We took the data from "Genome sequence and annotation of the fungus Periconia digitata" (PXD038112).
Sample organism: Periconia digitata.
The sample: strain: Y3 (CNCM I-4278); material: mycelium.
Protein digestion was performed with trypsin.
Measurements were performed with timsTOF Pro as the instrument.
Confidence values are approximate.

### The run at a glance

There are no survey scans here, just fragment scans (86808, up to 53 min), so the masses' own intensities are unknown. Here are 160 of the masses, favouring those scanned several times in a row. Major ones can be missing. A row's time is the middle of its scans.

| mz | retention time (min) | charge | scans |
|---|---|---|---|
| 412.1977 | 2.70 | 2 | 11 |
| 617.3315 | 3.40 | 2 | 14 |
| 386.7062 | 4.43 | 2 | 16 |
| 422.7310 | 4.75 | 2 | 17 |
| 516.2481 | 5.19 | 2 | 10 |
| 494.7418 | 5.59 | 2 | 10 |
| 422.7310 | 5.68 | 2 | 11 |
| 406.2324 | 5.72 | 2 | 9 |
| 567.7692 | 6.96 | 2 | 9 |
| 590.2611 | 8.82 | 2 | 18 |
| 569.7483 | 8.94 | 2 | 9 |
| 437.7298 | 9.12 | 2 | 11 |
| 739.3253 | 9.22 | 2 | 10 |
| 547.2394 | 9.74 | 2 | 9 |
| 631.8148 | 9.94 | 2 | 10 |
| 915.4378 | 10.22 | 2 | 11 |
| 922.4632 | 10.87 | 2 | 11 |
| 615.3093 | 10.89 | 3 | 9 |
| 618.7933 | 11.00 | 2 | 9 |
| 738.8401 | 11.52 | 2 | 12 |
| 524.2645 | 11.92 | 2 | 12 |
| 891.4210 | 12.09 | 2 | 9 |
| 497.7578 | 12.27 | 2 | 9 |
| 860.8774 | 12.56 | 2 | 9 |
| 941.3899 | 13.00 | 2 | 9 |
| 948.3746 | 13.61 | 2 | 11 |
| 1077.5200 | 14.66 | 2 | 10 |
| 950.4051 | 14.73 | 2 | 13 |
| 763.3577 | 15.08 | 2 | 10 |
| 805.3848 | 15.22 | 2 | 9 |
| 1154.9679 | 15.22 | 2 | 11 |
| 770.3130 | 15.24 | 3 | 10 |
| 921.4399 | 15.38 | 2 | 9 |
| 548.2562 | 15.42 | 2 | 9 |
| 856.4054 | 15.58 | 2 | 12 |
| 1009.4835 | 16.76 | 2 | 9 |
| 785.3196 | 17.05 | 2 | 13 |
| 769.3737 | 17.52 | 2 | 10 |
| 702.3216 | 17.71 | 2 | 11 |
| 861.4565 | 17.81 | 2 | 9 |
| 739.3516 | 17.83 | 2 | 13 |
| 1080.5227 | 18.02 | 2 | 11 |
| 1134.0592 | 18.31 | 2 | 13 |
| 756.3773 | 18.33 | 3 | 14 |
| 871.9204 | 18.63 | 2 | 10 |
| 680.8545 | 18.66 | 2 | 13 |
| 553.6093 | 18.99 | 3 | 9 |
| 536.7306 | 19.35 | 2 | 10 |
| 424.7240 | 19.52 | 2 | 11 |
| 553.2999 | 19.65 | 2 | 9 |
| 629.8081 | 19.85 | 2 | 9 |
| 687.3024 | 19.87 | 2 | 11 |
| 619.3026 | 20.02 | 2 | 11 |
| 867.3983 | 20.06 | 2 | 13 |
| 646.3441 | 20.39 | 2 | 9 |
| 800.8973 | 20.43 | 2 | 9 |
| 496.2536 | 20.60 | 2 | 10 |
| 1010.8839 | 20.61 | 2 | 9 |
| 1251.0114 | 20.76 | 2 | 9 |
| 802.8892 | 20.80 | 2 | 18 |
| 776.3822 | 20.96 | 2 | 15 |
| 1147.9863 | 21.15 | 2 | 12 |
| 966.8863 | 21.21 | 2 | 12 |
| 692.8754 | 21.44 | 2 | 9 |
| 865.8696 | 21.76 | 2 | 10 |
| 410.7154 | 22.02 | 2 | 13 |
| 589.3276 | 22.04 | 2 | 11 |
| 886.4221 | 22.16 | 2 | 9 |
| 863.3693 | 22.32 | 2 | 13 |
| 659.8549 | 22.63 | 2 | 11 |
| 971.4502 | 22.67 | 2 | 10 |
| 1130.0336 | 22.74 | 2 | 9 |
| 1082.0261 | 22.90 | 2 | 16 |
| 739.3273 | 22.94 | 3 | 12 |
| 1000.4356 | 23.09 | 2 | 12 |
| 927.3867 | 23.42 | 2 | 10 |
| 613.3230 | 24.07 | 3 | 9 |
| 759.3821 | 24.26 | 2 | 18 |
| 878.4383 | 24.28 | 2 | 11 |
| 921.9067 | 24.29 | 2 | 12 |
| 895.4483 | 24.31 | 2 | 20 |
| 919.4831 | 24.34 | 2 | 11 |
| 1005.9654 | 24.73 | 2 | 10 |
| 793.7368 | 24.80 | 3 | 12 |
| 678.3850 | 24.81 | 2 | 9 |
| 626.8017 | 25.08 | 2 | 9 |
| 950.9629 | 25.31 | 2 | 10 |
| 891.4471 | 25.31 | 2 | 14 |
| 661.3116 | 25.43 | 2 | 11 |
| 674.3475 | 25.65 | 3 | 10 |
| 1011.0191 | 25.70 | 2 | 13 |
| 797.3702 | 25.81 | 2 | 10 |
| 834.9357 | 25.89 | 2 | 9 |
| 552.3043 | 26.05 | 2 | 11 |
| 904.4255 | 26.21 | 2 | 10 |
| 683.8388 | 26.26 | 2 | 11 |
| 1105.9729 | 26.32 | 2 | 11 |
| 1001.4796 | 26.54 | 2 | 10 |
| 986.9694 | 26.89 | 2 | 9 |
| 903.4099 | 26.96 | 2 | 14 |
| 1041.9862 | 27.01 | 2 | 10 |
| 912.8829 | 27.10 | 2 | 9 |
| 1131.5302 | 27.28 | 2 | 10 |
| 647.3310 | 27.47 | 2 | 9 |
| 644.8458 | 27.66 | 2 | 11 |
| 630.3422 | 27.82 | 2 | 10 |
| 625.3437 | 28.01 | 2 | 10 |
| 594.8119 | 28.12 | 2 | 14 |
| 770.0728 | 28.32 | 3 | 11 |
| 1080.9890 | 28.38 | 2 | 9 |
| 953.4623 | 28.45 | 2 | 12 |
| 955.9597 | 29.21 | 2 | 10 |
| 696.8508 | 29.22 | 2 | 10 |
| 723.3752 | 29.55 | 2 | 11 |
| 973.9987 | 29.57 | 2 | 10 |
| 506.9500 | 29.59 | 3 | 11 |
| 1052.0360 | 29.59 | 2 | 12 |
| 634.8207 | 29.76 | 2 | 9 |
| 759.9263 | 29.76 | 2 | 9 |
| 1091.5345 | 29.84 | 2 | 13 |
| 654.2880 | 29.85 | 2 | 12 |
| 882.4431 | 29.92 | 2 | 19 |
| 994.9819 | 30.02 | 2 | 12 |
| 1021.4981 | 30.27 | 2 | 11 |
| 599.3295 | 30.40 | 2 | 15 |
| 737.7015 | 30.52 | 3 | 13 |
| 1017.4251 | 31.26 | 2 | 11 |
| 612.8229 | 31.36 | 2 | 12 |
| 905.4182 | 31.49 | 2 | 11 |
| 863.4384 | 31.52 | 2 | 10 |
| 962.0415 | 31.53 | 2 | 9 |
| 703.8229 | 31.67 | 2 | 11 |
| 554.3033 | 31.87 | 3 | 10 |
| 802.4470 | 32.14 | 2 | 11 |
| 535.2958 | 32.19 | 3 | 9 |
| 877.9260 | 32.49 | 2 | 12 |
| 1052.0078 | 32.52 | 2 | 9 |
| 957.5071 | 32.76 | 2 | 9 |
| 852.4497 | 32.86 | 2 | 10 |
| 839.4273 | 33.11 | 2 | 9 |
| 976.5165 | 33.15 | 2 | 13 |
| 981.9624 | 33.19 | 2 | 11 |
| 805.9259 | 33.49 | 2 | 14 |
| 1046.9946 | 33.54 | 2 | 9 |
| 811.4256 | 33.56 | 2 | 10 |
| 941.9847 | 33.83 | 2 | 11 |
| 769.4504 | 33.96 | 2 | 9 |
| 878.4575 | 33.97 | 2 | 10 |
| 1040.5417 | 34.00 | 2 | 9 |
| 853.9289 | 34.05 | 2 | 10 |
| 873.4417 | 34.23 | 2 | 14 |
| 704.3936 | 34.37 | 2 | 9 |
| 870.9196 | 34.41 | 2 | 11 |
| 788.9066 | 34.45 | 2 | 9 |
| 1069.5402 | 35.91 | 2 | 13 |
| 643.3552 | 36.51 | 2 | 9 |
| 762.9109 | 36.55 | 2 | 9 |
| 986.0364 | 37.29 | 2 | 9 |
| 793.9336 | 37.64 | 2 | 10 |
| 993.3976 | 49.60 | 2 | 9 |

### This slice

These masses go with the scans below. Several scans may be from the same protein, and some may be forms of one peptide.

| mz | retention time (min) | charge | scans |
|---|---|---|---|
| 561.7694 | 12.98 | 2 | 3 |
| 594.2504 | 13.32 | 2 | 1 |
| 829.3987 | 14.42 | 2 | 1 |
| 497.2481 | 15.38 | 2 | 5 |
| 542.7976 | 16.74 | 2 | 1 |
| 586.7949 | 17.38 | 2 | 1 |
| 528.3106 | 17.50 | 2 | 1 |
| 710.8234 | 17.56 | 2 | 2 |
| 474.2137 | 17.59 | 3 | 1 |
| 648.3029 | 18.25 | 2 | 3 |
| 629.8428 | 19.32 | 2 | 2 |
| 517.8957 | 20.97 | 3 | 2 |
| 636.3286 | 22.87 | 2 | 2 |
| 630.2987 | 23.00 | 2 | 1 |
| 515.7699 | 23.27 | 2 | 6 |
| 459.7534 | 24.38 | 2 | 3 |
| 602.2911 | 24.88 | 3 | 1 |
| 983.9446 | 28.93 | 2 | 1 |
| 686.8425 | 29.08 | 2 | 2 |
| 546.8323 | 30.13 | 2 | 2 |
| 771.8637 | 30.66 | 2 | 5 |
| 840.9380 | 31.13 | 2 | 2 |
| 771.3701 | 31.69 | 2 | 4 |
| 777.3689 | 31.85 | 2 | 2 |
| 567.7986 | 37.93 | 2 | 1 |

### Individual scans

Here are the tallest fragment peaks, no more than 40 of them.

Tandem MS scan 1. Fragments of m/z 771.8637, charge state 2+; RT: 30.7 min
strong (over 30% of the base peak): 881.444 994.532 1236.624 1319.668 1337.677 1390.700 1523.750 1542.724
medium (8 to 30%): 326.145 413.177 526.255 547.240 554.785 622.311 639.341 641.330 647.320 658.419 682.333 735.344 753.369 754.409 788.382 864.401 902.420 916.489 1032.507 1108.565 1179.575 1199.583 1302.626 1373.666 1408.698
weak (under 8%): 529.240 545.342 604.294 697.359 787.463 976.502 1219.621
Peak identities: y11 1199.58, y7-NH3 753.37
Peptide: IGGDPANFGAWPDPK as its M+1 isotope
Conf.: 0.60
Source protein: WSC domain-containing protein (PDIGIT_LOCUS10898, A0A9W4UP33), if the peptide is right

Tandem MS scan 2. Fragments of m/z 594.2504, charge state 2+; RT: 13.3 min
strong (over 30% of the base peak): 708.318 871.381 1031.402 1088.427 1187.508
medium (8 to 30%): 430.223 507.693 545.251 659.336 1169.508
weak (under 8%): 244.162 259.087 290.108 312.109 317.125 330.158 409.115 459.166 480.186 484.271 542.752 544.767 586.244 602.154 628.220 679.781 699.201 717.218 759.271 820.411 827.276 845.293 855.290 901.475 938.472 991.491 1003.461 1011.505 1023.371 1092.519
Peak identities: y2 244.16, y4 430.22, y5 545.25, y6 708.32, y7 871.38, y8 1031.40, y9 1088.43, b3 317.13, b4 480.19, y8-NH3²⁺ 507.69, b7-H2O 855.29, b9-H2O 1023.37
Peptide: VGC(cam)YYDDAPK
Conf.: 0.99
Source protein: WSC domain-containing protein (PDIGIT_LOCUS10898, A0A9W4UP33)

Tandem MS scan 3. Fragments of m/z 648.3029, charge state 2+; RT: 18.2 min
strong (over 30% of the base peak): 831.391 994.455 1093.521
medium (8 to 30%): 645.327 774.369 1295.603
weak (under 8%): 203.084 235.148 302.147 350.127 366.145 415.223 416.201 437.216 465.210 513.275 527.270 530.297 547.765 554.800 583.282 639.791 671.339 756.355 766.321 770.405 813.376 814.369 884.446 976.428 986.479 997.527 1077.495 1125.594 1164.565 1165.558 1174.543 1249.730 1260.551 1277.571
Peak identities: no ion series assigned
Peptide: unidentified

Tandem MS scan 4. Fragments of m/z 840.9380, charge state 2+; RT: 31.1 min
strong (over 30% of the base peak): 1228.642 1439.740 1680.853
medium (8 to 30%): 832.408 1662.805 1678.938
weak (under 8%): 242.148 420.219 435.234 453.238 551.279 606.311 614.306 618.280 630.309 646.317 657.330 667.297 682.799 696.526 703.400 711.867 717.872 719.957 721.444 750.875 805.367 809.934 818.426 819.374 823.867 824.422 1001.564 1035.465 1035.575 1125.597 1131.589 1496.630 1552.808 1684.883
Peak identities: y11 1131.59, y12 1228.64, y14 1439.74, y15 1552.81, b2 242.15, b4 453.24, y12-NH3²⁺ 606.31, y14-NH3²⁺ 711.87, b4-H2O 435.23
Peptide: QLPNPPGSVNNFLAGR
Conf.: 0.90
Source protein: WSC domain-containing protein (PDIGIT_LOCUS10898, A0A9W4UP33)

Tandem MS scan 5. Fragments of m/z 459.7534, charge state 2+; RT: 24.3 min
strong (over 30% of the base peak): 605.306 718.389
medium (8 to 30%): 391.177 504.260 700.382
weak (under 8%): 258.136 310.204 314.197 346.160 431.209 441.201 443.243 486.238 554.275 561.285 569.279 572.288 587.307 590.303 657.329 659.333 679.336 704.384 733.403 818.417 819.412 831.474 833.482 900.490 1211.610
Peak identities: y3 391.18, y4 504.26, y5 605.31, y6 718.39, y7 831.47, y6-H2O 700.38, internal LTLD 443.24
Peptide: SLLTLDEK
Conf.: 0.99
Source protein: 40S ribosomal protein S9 (PDIGIT_LOCUS9055, A0A9W4UJ58)

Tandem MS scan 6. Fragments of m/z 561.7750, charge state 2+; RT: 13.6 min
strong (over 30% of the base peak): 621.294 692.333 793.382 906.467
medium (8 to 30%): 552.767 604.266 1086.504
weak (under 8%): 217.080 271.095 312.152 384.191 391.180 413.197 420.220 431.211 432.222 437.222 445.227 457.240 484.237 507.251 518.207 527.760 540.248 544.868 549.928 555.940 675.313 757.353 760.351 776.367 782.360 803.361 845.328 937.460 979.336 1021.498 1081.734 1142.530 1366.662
Peak identities: y3 420.22, y4 507.25, y5 621.29, y6 692.33, y7 793.38, y8 906.47, y9 1021.50, b2 217.08, b4 431.21, y5-NH3 604.27, y6-NH3 675.31, y7-NH3 776.37, y8-NH3²⁺ 445.23, b3-H2O 312.15, b4-H2O 413.20, b5-H2O 484.24, b8-H2O 845.33, precursor-H2O²⁺ 552.77
Peptide: TN(deam)LTANSC(cam)IK
Conf.: 0.99
Source protein: WSC domain-containing protein (PDIGIT_LOCUS10898, A0A9W4UP33)

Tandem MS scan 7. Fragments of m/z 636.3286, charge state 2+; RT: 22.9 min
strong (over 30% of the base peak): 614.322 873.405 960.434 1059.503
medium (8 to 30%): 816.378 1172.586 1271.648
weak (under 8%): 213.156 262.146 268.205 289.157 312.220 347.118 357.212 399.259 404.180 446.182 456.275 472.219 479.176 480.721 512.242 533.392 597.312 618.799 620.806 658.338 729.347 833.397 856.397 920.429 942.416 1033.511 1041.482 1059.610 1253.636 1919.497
Peak identities: y2 289.16, y5 614.32, y6 729.35, y7 816.38, y8 873.41, y9 960.43, y9²⁺ 480.72, y10 1059.50, y11 1172.59, b2 213.16, b4 399.26, b5 456.28, b7 658.34, y9-H2O 942.42, y10-H2O 1041.48, precursor 1271.65, internal SGSD 347.12, internal LVSG 357.21
Peptide: VLVSGSDPLDNR
Conf.: 0.99
Source protein: WSC domain-containing protein (PDIGIT_LOCUS10898, A0A9W4UP33)

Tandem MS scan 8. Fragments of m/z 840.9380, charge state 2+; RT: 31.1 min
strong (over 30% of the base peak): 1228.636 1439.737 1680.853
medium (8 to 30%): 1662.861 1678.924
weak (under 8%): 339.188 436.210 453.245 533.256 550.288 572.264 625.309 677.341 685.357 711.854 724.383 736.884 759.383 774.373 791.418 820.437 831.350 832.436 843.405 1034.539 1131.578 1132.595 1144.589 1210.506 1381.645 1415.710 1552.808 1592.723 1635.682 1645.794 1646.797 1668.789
The same precursor as scan 4 and at about the same time. Shared peaks include scan 4's b4, y11, y12, y14 and y15.
Peak identities: y10 1034.54, y11 1131.58, y12 1228.64, y14 1439.74, y15 1552.81, b4 453.25, b5 550.29, b8 791.42, y14-NH3²⁺ 711.85, b8-NH3 774.37, precursor-NH3²⁺ 832.44
Peptide: QLPNPPGSVNNFLAGR
Conf.: 0.90
Source protein: WSC domain-containing protein (PDIGIT_LOCUS10898, A0A9W4UP33)

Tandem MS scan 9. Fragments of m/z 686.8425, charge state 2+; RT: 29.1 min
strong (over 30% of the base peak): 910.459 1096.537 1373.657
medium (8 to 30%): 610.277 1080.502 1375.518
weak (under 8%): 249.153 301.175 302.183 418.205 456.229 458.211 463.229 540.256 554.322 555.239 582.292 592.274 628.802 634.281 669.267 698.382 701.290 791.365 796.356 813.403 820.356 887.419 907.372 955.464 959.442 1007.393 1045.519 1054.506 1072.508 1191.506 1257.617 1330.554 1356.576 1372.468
Peak identities: y6 554.32, y8 698.38, y9 813.40, y10 910.46, y11 1096.54, b3 463.23, b10 1072.51, y11-NH3²⁺ 540.26, b10-H2O 1054.51
Peptide: LYWPDGSPGVPGK
Conf.: 0.99
Source protein: WSC domain-containing protein (PDIGIT_LOCUS10898, A0A9W4UP33)

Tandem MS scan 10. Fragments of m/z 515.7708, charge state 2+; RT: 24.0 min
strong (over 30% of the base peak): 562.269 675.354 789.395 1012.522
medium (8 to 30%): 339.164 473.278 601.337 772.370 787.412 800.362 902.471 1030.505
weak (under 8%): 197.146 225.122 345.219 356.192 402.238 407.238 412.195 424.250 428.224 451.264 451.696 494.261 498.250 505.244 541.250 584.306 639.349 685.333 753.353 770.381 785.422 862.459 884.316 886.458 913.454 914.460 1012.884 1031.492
Peak identities: y4 505.24, y5 562.27, y6 675.35, y7 789.40, y8 902.47, b3 356.19, y7-NH3 772.37, b2-NH3 225.12, b3-NH3 339.16, b4-H2O 451.26
Peptide: QINIGGWSR
Conf.: 0.99
Source protein: WSC domain-containing protein (PDIGIT_LOCUS10898, A0A9W4UP33)

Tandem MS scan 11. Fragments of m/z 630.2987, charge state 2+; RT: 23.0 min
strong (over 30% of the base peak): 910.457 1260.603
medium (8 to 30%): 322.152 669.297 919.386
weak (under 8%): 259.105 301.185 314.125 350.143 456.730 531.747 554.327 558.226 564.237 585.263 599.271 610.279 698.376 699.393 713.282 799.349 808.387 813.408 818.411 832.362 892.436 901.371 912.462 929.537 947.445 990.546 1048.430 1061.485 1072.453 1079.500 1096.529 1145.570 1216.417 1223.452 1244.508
Relative to scan 9, this peptide measures about 113.09 Da lighter. The peaks in common include that scan's y6, y8, y9, y10 and y11. Shifted by that mass: that scan's b3 to 350.14 (b2 here).
Peak identities: y3 301.19, y6 554.33, y8 698.38, y9 813.41, y10 910.46, y11 1096.53, b2 350.14, y10-H2O 892.44, y11-NH3 1079.50, a2 322.15
Peptide: YWPDGSPGVPGK
Conf.: 0.99
Source protein: WSC domain-containing protein (PDIGIT_LOCUS10898, A0A9W4UP33)

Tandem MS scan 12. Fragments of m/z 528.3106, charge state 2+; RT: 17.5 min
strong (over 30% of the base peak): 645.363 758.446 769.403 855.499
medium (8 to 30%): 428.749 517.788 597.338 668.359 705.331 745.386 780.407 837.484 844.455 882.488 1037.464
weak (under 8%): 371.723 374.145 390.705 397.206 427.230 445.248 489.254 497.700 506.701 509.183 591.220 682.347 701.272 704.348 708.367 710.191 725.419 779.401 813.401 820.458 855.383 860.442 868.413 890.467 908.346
Peak identities: y4 445.25, y6 645.36, y7 758.45, y8 855.50, y8-H2O 837.48
Peptide: TVPLTVQAAR
Conf.: 0.75
Source protein: WSC domain-containing protein (PDIGIT_LOCUS10898, A0A9W4UP33), if the peptide is right

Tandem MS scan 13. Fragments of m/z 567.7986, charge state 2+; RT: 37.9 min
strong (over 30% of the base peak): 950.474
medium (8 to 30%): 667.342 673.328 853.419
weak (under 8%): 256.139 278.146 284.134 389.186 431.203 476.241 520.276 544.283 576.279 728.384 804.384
Peak identities: y4 520.28, y5 667.34, y6 853.42, y7 950.47, y3-H2O 389.19, internal WFIE 576.28
Peptide: ALPWFIEMK
Conf.: 0.99
Source protein: WSC domain-containing protein (PDIGIT_LOCUS10898, A0A9W4UP33)

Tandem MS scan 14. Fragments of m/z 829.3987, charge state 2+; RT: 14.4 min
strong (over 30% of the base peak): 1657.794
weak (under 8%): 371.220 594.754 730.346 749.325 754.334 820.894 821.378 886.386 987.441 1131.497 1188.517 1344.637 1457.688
Peak identities: y7 749.33, y8 886.39, y9 987.44, y11 1131.50, y12 1188.52, y12²⁺ 594.75, y15 1457.69, precursor-NH3²⁺ 820.89, precursor 1657.79
Peptide: SILGVGGSTHGNSMGQR
Conf.: 0.90
Source protein: WSC domain-containing protein (PDIGIT_LOCUS10898, A0A9W4UP33)

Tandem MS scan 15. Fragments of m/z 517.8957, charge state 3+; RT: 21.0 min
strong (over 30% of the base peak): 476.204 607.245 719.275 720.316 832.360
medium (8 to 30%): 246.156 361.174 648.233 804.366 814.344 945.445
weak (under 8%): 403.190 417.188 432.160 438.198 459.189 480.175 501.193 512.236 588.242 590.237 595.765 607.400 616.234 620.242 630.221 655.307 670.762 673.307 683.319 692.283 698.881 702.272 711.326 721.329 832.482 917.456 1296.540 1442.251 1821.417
Peak identities: y2 246.16, y3 361.17, y4 476.20, y5 607.25, y6 720.32, b3 432.16, b5 648.23, b6 719.28, b7 832.36, b8 945.45, y4-NH3 459.19, b4-H2O 501.19, b5-H2O 630.22, b7-H2O 814.34, a5 620.24, a7 804.37
Peptide: MYHSEAILMDDAR
Conf.: 0.99
Source protein: WSC domain-containing protein (PDIGIT_LOCUS10898, A0A9W4UP33)

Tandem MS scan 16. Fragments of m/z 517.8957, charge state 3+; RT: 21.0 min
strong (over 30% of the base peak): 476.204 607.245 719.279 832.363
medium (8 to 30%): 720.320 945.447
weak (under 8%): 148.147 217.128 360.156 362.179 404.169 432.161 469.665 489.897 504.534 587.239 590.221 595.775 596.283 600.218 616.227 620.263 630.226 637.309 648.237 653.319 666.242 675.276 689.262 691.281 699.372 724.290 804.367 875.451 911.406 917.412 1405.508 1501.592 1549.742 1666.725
The same precursor as scan 15 and at about the same time. Shared peaks include scan 15's b3, b5, b6, b7, b8, y4, y5 and y6.
Peak identities: y4 476.20, y5 607.25, y6 720.32, b3 432.16, b5 648.24, b6 719.28, b7 832.36, b8 945.45, y5-NH3 590.22, b5-H2O 630.23, a3 404.17, a6 691.28, a7 804.37, internal LMD 360.16
Peptide: MYHSEAILMDDAR
Conf.: 0.90
Source protein: WSC domain-containing protein (PDIGIT_LOCUS10898, A0A9W4UP33)

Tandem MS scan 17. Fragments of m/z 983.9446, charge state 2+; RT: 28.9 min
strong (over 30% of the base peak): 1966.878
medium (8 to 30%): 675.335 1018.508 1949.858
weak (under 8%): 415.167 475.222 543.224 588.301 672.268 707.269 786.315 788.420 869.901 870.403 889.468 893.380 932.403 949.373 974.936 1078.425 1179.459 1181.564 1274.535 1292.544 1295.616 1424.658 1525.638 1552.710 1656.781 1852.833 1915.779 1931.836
Peak identities: y4 475.22, y5 588.30, y6 675.34, y7 788.42, y8 889.47, y9 1018.51, y10 1181.56, y11 1295.62, y12 1424.66, y13 1552.71, y14²⁺ 869.90, y15 1852.83, b3 415.17, b4 543.22, b5 672.27, b6 786.32, b7 949.37, b8 1078.43, b9 1179.46, b10 1292.54, b10-H2O 1274.54, precursor-H2O²⁺ 974.94, precursor 1966.88, y14²⁺ M+1 870.40
Peptide: NNWQENYETLSLQDGR
Conf.: 0.99
Source protein: WSC domain-containing protein (PDIGIT_LOCUS10898, A0A9W4UP33)

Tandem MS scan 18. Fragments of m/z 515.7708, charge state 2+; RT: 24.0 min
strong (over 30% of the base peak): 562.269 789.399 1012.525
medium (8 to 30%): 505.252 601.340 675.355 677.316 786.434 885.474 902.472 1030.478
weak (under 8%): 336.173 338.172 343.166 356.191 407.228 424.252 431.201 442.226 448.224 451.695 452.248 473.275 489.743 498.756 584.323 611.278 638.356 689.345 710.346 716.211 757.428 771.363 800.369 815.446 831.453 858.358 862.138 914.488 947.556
Same precursor as scan 10 and at about the same time. Shared peaks include that scan's b3, y4, y5, y6, y7 and y8.
Peak identities: y3 448.22, y4 505.25, y5 562.27, y6 675.36, y7 789.40, y8 902.47, b3 356.19, y3-NH3 431.20, b4-NH3 452.25
Peptide: QINIGGWSR
Conf.: 0.99
Source protein: WSC domain-containing protein (PDIGIT_LOCUS10898, A0A9W4UP33)

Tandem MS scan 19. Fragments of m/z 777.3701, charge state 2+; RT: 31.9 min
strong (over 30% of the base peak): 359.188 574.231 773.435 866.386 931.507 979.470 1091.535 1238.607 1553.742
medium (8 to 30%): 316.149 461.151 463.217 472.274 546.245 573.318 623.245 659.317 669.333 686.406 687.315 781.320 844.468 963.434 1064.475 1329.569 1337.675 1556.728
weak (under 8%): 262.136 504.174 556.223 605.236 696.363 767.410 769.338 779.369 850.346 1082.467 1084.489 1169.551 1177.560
Peak identities: y2 262.14, y3 359.19, y4 472.27, y5 573.32, y6 686.41, y7 773.44, y8 844.47, y9 931.51, y10 1091.54, y11 1238.61, y12 1337.68, y12²⁺ 669.33, b3 316.15, b4 463.22, b5 623.25, b7 781.32, b10 1082.47, b5-H2O 605.24, b8-H2O 850.35, b9-H2O 963.43, b10-H2O 1064.48, b11-H2O 1177.56, precursor 1553.74
Peptide: TDVFC(cam)SASLTLPDK
Conf.: 0.99
Source protein: WSC domain-containing protein (PDIGIT_LOCUS10898, A0A9W4UP33)
Likely also present: TDDEIIPDAFDSSK, 2+, precursor 776.84. Ions: b4 461.15, b5 574.23, b6 687.32, y8 866.39, y9 979.47

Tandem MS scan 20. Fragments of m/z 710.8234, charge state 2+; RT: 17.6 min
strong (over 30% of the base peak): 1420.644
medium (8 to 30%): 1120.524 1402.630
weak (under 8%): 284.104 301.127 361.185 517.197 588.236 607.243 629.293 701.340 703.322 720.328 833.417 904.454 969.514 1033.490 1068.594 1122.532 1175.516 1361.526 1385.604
Against scan 15, this peptide measures about 131.03 Da lighter. Shared peaks include scan 15's y5 and y6. Shifted by that mass: that scan's b3 to 301.13 (b2 here), b5 to 517.20 (b4 here), b6 to 588.24 (b5 here).
Peak identities: y3 361.19, y5 607.24, y6 720.33, y7 833.42, y8 904.45, y9 1033.49, y10 1120.52, y11²⁺ 629.29, b2 301.13, b4 517.20, b5 588.24, b10 1175.52, precursor 1420.64
Peptide: YHSEAILMDDAR
Conf.: 0.99
Source protein: WSC domain-containing protein (PDIGIT_LOCUS10898, A0A9W4UP33)

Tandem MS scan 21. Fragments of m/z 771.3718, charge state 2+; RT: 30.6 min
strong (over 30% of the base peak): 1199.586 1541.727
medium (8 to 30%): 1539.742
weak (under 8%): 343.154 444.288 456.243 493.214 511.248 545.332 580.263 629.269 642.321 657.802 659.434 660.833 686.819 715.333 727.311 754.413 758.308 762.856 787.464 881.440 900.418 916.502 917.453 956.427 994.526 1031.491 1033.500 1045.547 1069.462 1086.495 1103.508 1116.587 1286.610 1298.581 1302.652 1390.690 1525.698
Peak identities: y4 456.24, y5 642.32, y8 917.45, y9 1031.49, y11 1199.59, y12²⁺ 657.80, b6 511.25, b10 900.42, b11 1086.50, b13 1298.58, b11-NH3 1069.46, precursor-NH3²⁺ 762.86, precursor 1541.73
Peptide: IGGDPANFGAWPDPK
Conf.: 0.99
Source protein: WSC domain-containing protein (PDIGIT_LOCUS10898, A0A9W4UP33)

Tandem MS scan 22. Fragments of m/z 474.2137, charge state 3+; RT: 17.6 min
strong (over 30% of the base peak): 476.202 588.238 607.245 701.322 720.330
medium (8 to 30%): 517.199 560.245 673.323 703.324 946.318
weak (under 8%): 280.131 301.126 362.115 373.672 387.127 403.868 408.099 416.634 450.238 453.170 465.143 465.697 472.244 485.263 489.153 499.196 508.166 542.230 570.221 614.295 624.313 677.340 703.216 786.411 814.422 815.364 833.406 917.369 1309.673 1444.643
The same neutral mass as scan 20, in a different charge state and at about the same time. Shared peaks include that scan's b2, b4, b5, y5, y6 and y7.
Peak identities: y4 476.20, y5 607.25, y6 720.33, y7 833.41, b2 301.13, b4 517.20, b5 588.24, b6 701.32, b4-H2O 499.20, b5-H2O 570.22, a5 560.25, a6 673.32
Peptide: YHSEAILMDDAR
Conf.: 0.99
Source protein: WSC domain-containing protein (PDIGIT_LOCUS10898, A0A9W4UP33)

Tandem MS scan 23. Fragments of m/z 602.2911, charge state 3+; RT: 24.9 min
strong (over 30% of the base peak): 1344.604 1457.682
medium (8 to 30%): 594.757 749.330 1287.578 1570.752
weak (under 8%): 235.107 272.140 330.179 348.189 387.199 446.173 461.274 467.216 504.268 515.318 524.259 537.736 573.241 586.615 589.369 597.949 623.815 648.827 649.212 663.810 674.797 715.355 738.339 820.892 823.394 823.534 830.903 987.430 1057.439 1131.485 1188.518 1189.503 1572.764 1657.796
Compared with scan 14, the neutral mass is about 147.07 Da heavier. The peaks in common include that scan's y7, y9, y11, y12, y12²⁺ and y15.
Peak identities: y7 749.33, y9 987.43, y10²⁺ 537.74, y11 1131.49, y12 1188.52, y12²⁺ 594.76, y13 1287.58, y14 1344.60, y15 1457.68, y16 1570.75, y16³⁺ 524.26, y17 1657.80, b2 235.11, b3 348.19, b4 461.27, y10-NH3 1057.44, y17-NH3²⁺ 820.89, b3-H2O 330.18
Peptide: FSILGVGGSTHGNSMGQR
Conf.: 0.99
Source protein: WSC domain-containing protein (PDIGIT_LOCUS10898, A0A9W4UP33)

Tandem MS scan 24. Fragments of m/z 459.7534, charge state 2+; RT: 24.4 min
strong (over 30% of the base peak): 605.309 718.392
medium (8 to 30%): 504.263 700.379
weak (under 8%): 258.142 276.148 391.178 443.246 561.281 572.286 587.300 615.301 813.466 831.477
Same precursor as scan 5 and at about the same time. Shared peaks include that scan's y3, y4, y5, y6 and y7.
Peak identities: y3 391.18, y4 504.26, y5 605.31, y6 718.39, y7 831.48, y2-H2O 258.14, y5-H2O 587.30, y6-H2O 700.38, y7-H2O 813.47, internal LTLD 443.25
Peptide: SLLTLDEK
Conf.: 0.99
Source protein: 40S ribosomal protein S9 (PDIGIT_LOCUS9055, A0A9W4UJ58)

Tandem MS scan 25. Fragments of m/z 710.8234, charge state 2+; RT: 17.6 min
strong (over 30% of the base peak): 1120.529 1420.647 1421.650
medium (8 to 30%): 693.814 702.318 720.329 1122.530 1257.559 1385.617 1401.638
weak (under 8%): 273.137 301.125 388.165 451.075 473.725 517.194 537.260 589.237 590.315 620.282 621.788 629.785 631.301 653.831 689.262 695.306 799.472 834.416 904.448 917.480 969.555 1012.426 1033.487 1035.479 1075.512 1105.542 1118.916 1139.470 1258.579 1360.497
Same precursor as scan 20 and at about the same time. The peaks in common include that scan's b2, b4, y6, y8, y9 and y10.
Peak identities: y6 720.33, y8 904.45, y9 1033.49, y10 1120.53, y11 1257.56, b2 301.13, b3 388.17, b4 517.19, y5-H2O 589.24, y11-H2O²⁺ 620.28, a2 273.14, precursor-NH3²⁺ 702.32, precursor 1420.65, precursor M+1 1421.65
Peptide: YHSEAILMDDAR
Conf.: 0.65
Source protein: WSC domain-containing protein (PDIGIT_LOCUS10898, A0A9W4UP33), if the peptide is right

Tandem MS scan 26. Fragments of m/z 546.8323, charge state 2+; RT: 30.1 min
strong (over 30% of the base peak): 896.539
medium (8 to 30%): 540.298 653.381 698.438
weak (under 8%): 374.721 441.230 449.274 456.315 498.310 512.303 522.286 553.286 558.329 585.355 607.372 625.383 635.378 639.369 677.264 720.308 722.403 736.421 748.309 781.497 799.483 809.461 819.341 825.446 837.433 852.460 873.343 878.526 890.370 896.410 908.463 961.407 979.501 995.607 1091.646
Peak identities: y4 456.32, y5 585.36, y6 698.44, y7 799.48, y8 896.54, y9 995.61, y9²⁺ 498.31, b7 736.42, y8-H2O 878.53, internal PTLE 441.23, internal PTLEV 540.30, internal PTLEVL 653.38
Peptide: PVPTLEVLPK
Conf.: 0.99
Source protein: WSC domain-containing protein (PDIGIT_LOCUS10898, A0A9W4UP33)

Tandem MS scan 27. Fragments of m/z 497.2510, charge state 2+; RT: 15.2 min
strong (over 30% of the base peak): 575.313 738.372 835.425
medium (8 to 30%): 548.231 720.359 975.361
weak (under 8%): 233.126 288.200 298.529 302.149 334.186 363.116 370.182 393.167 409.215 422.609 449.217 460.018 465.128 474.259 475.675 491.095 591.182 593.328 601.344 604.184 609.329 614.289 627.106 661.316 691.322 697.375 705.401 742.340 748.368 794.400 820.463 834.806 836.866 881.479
Peak identities: y2 288.20, y4 474.26, y5 575.31, y6 738.37, y7 835.43, y6-H2O 720.36, y7-H2O²⁺ 409.22, internal PYTAD 548.23, internal PYTADL 661.32
Peptide: SAPYTADLR
Conf.: 0.99
Source protein: WSC domain-containing protein (PDIGIT_LOCUS10898, A0A9W4UP33)

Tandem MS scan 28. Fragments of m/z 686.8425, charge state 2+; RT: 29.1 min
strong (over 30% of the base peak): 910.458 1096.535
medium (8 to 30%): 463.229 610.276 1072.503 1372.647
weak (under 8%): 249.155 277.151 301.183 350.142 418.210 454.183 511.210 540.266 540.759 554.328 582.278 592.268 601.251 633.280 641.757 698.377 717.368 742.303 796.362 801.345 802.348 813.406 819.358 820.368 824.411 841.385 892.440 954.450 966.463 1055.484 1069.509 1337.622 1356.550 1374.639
The same precursor as scan 9 and at about the same time. The peaks in common include that scan's b3, b10, y6, y8, y9, y10 and y11.
Peak identities: y3 301.18, y6 554.33, y8 698.38, y9 813.41, y10 910.46, y11 1096.54, b2 277.15, b3 463.23, b7 819.36, b10 1072.50, y10-H2O 892.44, y11-NH3²⁺ 540.27, b7-H2O 801.35, a2 249.16, internal PDGSPG 511.21
Peptide: LYWPDGSPGVPGK
Conf.: 0.99
Source protein: WSC domain-containing protein (PDIGIT_LOCUS10898, A0A9W4UP33)

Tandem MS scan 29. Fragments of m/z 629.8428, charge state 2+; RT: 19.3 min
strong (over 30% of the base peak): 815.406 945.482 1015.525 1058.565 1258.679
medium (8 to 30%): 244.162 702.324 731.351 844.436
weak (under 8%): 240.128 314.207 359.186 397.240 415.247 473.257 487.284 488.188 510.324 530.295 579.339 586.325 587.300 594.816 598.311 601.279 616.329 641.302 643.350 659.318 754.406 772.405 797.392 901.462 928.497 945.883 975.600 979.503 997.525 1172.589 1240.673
Compared with scan 5, this peptide measures about 340.18 Da heavier. Shifted by that mass: scan 5's y3 to 731.35 (y6 here), y4 to 844.44 (y7 here), y5 to 945.48 (y8 here), y6 to 1058.57 (y9 here).
Peak identities: y2 244.16, y3 359.19, y4 487.28, y5 616.33, y6 731.35, y7 844.44, y8 945.48, y9 1058.57, y10²⁺ 586.33, b3 314.21, b4 415.25, b6 643.35, b7 772.41, b9 1015.53, y5-H2O 598.31, b4-H2O 397.24, b5-H2O 510.32, b7-H2O 754.41, b9-H2O 997.53, precursor 1258.68
Peptide: SLLTLDEKDPK
Conf.: 0.99
Source protein: 40S ribosomal protein S9 (PDIGIT_LOCUS9055, A0A9W4UJ58)

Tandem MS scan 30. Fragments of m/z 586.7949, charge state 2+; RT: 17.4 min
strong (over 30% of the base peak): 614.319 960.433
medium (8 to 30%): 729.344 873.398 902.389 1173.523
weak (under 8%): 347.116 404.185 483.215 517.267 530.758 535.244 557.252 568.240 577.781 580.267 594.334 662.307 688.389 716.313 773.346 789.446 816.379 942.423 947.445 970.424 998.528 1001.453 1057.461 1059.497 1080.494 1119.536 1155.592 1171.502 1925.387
Against scan 7, this peptide measures about 99.07 Da lighter. The peaks in common include that scan's y5, y6, y7, y8, y9 and y10.
Peak identities: y3 404.19, y4 517.27, y5 614.32, y6 729.34, y7 816.38, y8 873.40, y9 960.43, y10 1059.50, y9-H2O 942.42, precursor-H2O²⁺ 577.78, internal SGSD 347.12
Peptide: LVSGSDPLDNR
Conf.: 0.99
Source protein: WSC domain-containing protein (PDIGIT_LOCUS10898, A0A9W4UP33)

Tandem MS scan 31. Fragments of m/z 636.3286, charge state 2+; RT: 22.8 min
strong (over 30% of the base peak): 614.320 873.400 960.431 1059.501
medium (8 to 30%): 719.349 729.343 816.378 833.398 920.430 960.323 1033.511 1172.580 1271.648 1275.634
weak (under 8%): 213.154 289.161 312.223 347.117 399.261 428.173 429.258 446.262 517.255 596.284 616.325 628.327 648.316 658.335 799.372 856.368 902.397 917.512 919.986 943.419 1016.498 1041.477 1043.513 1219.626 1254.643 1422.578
The same precursor as scan 7 and at about the same time. Recurring here: scan 7's y2, y5, y6, y7, y8, y9, y10 and y11.
Peak identities: y2 289.16, y5 614.32, y6 729.34, y7 816.38, y8 873.40, y9 960.43, y10 1059.50, y11 1172.58, b3 312.22, b4 399.26, b7 658.34, y8-NH3 856.37, precursor 1271.65, internal SGSD 347.12
Peptide: VLVSGSDPLDNR
Conf.: 0.99
Source protein: WSC domain-containing protein (PDIGIT_LOCUS10898, A0A9W4UP33)

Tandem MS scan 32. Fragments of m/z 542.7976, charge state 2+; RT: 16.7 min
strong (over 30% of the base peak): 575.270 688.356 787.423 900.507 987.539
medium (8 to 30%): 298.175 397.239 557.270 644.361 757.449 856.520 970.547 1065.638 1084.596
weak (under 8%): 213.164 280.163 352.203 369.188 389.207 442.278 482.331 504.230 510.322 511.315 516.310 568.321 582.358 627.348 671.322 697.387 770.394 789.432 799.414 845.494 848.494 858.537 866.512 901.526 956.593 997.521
Peak identities: y3 389.21, y4 504.23, y5 575.27, y6 688.36, y7 787.42, y8 900.51, y9 987.54, b3 298.18, b4 397.24, b5 510.32, y5-H2O 557.27, y6-NH3 671.32, y7-NH3 770.39, b3-H2O 280.16, a5 482.33, precursor 1084.60
Peptide: PSLVIADNQK
Conf.: 0.99
Source protein: WSC domain-containing protein (PDIGIT_LOCUS10898, A0A9W4UP33)

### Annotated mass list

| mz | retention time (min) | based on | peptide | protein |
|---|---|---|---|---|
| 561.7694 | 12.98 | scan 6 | TN(deam)LTANSC(cam)IK | WSC domain-containing protein (A0A9W4UP33) |
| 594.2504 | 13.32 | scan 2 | VGC(cam)YYDDAPK | WSC domain-containing protein (A0A9W4UP33) |
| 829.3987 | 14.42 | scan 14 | SILGVGGSTHGNSMGQR | WSC domain-containing protein (A0A9W4UP33) |
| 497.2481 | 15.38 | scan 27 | SAPYTADLR | WSC domain-containing protein (A0A9W4UP33) |
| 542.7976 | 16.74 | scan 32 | PSLVIADNQK | WSC domain-containing protein (A0A9W4UP33) |
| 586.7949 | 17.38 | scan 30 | LVSGSDPLDNR | WSC domain-containing protein (A0A9W4UP33) |
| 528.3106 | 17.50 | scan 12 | TVPLTVQAAR (uncertain) | WSC domain-containing protein (A0A9W4UP33), if the peptide is right |
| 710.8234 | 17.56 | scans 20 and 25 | YHSEAILMDDAR | WSC domain-containing protein (A0A9W4UP33) |
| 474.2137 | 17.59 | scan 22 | YHSEAILMDDAR | WSC domain-containing protein (A0A9W4UP33) |
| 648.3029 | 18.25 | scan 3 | unknown | - |
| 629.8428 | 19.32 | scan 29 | SLLTLDEKDPK | 40S ribosomal protein S9 (A0A9W4UJ58) |
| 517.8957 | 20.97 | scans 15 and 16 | MYHSEAILMDDAR | WSC domain-containing protein (A0A9W4UP33) |
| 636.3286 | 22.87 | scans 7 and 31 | VLVSGSDPLDNR | WSC domain-containing protein (A0A9W4UP33) |
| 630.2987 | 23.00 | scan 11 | YWPDGSPGVPGK | WSC domain-containing protein (A0A9W4UP33) |
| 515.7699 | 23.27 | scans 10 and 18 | QINIGGWSR | WSC domain-containing protein (A0A9W4UP33) |
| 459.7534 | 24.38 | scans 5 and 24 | SLLTLDEK | 40S ribosomal protein S9 (A0A9W4UJ58) |
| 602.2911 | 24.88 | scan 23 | FSILGVGGSTHGNSMGQR | WSC domain-containing protein (A0A9W4UP33) |
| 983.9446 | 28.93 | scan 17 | NNWQENYETLSLQDGR | WSC domain-containing protein (A0A9W4UP33) |
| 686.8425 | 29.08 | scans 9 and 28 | LYWPDGSPGVPGK | WSC domain-containing protein (A0A9W4UP33) |
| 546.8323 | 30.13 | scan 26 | PVPTLEVLPK | WSC domain-containing protein (A0A9W4UP33) |
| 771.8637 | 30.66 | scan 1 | IGGDPANFGAWPDPK as its M+1 isotope (uncertain) | WSC domain-containing protein (A0A9W4UP33), if the peptide is right |
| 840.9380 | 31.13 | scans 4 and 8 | QLPNPPGSVNNFLAGR | WSC domain-containing protein (A0A9W4UP33) |
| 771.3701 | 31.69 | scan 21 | IGGDPANFGAWPDPK | WSC domain-containing protein (A0A9W4UP33) |
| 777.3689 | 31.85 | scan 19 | TDVFC(cam)SASLTLPDK | WSC domain-containing protein (A0A9W4UP33) |
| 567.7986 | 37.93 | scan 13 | ALPWFIEMK | WSC domain-containing protein (A0A9W4UP33) |

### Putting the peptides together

- Scans 2, 4, 6, 7, 8, 9, 10, 11, 13, 14, 15, 16, 17, 18, 19, 20, 21, 22, 23, 26, 27, 28, 30, 31 and 32: 19 peptides of WSC domain-containing protein (PDIGIT_LOCUS10898, A0A9W4UP33). These scans cover residues 499-508, 510-528, 668-681, 685-693, 701-729, 755-764, 815-830, 844-852, 951-975, 997-1006, 1025-1042 and 1090-1104 of its 1119 residues. Scans 1, 12 and 25 may belong here too.
- Scans 5, 24 and 29: 2 peptides of 40S ribosomal protein S9 (PDIGIT_LOCUS9055, A0A9W4UJ58). These scans cover residues 56-66 of its 192 residues.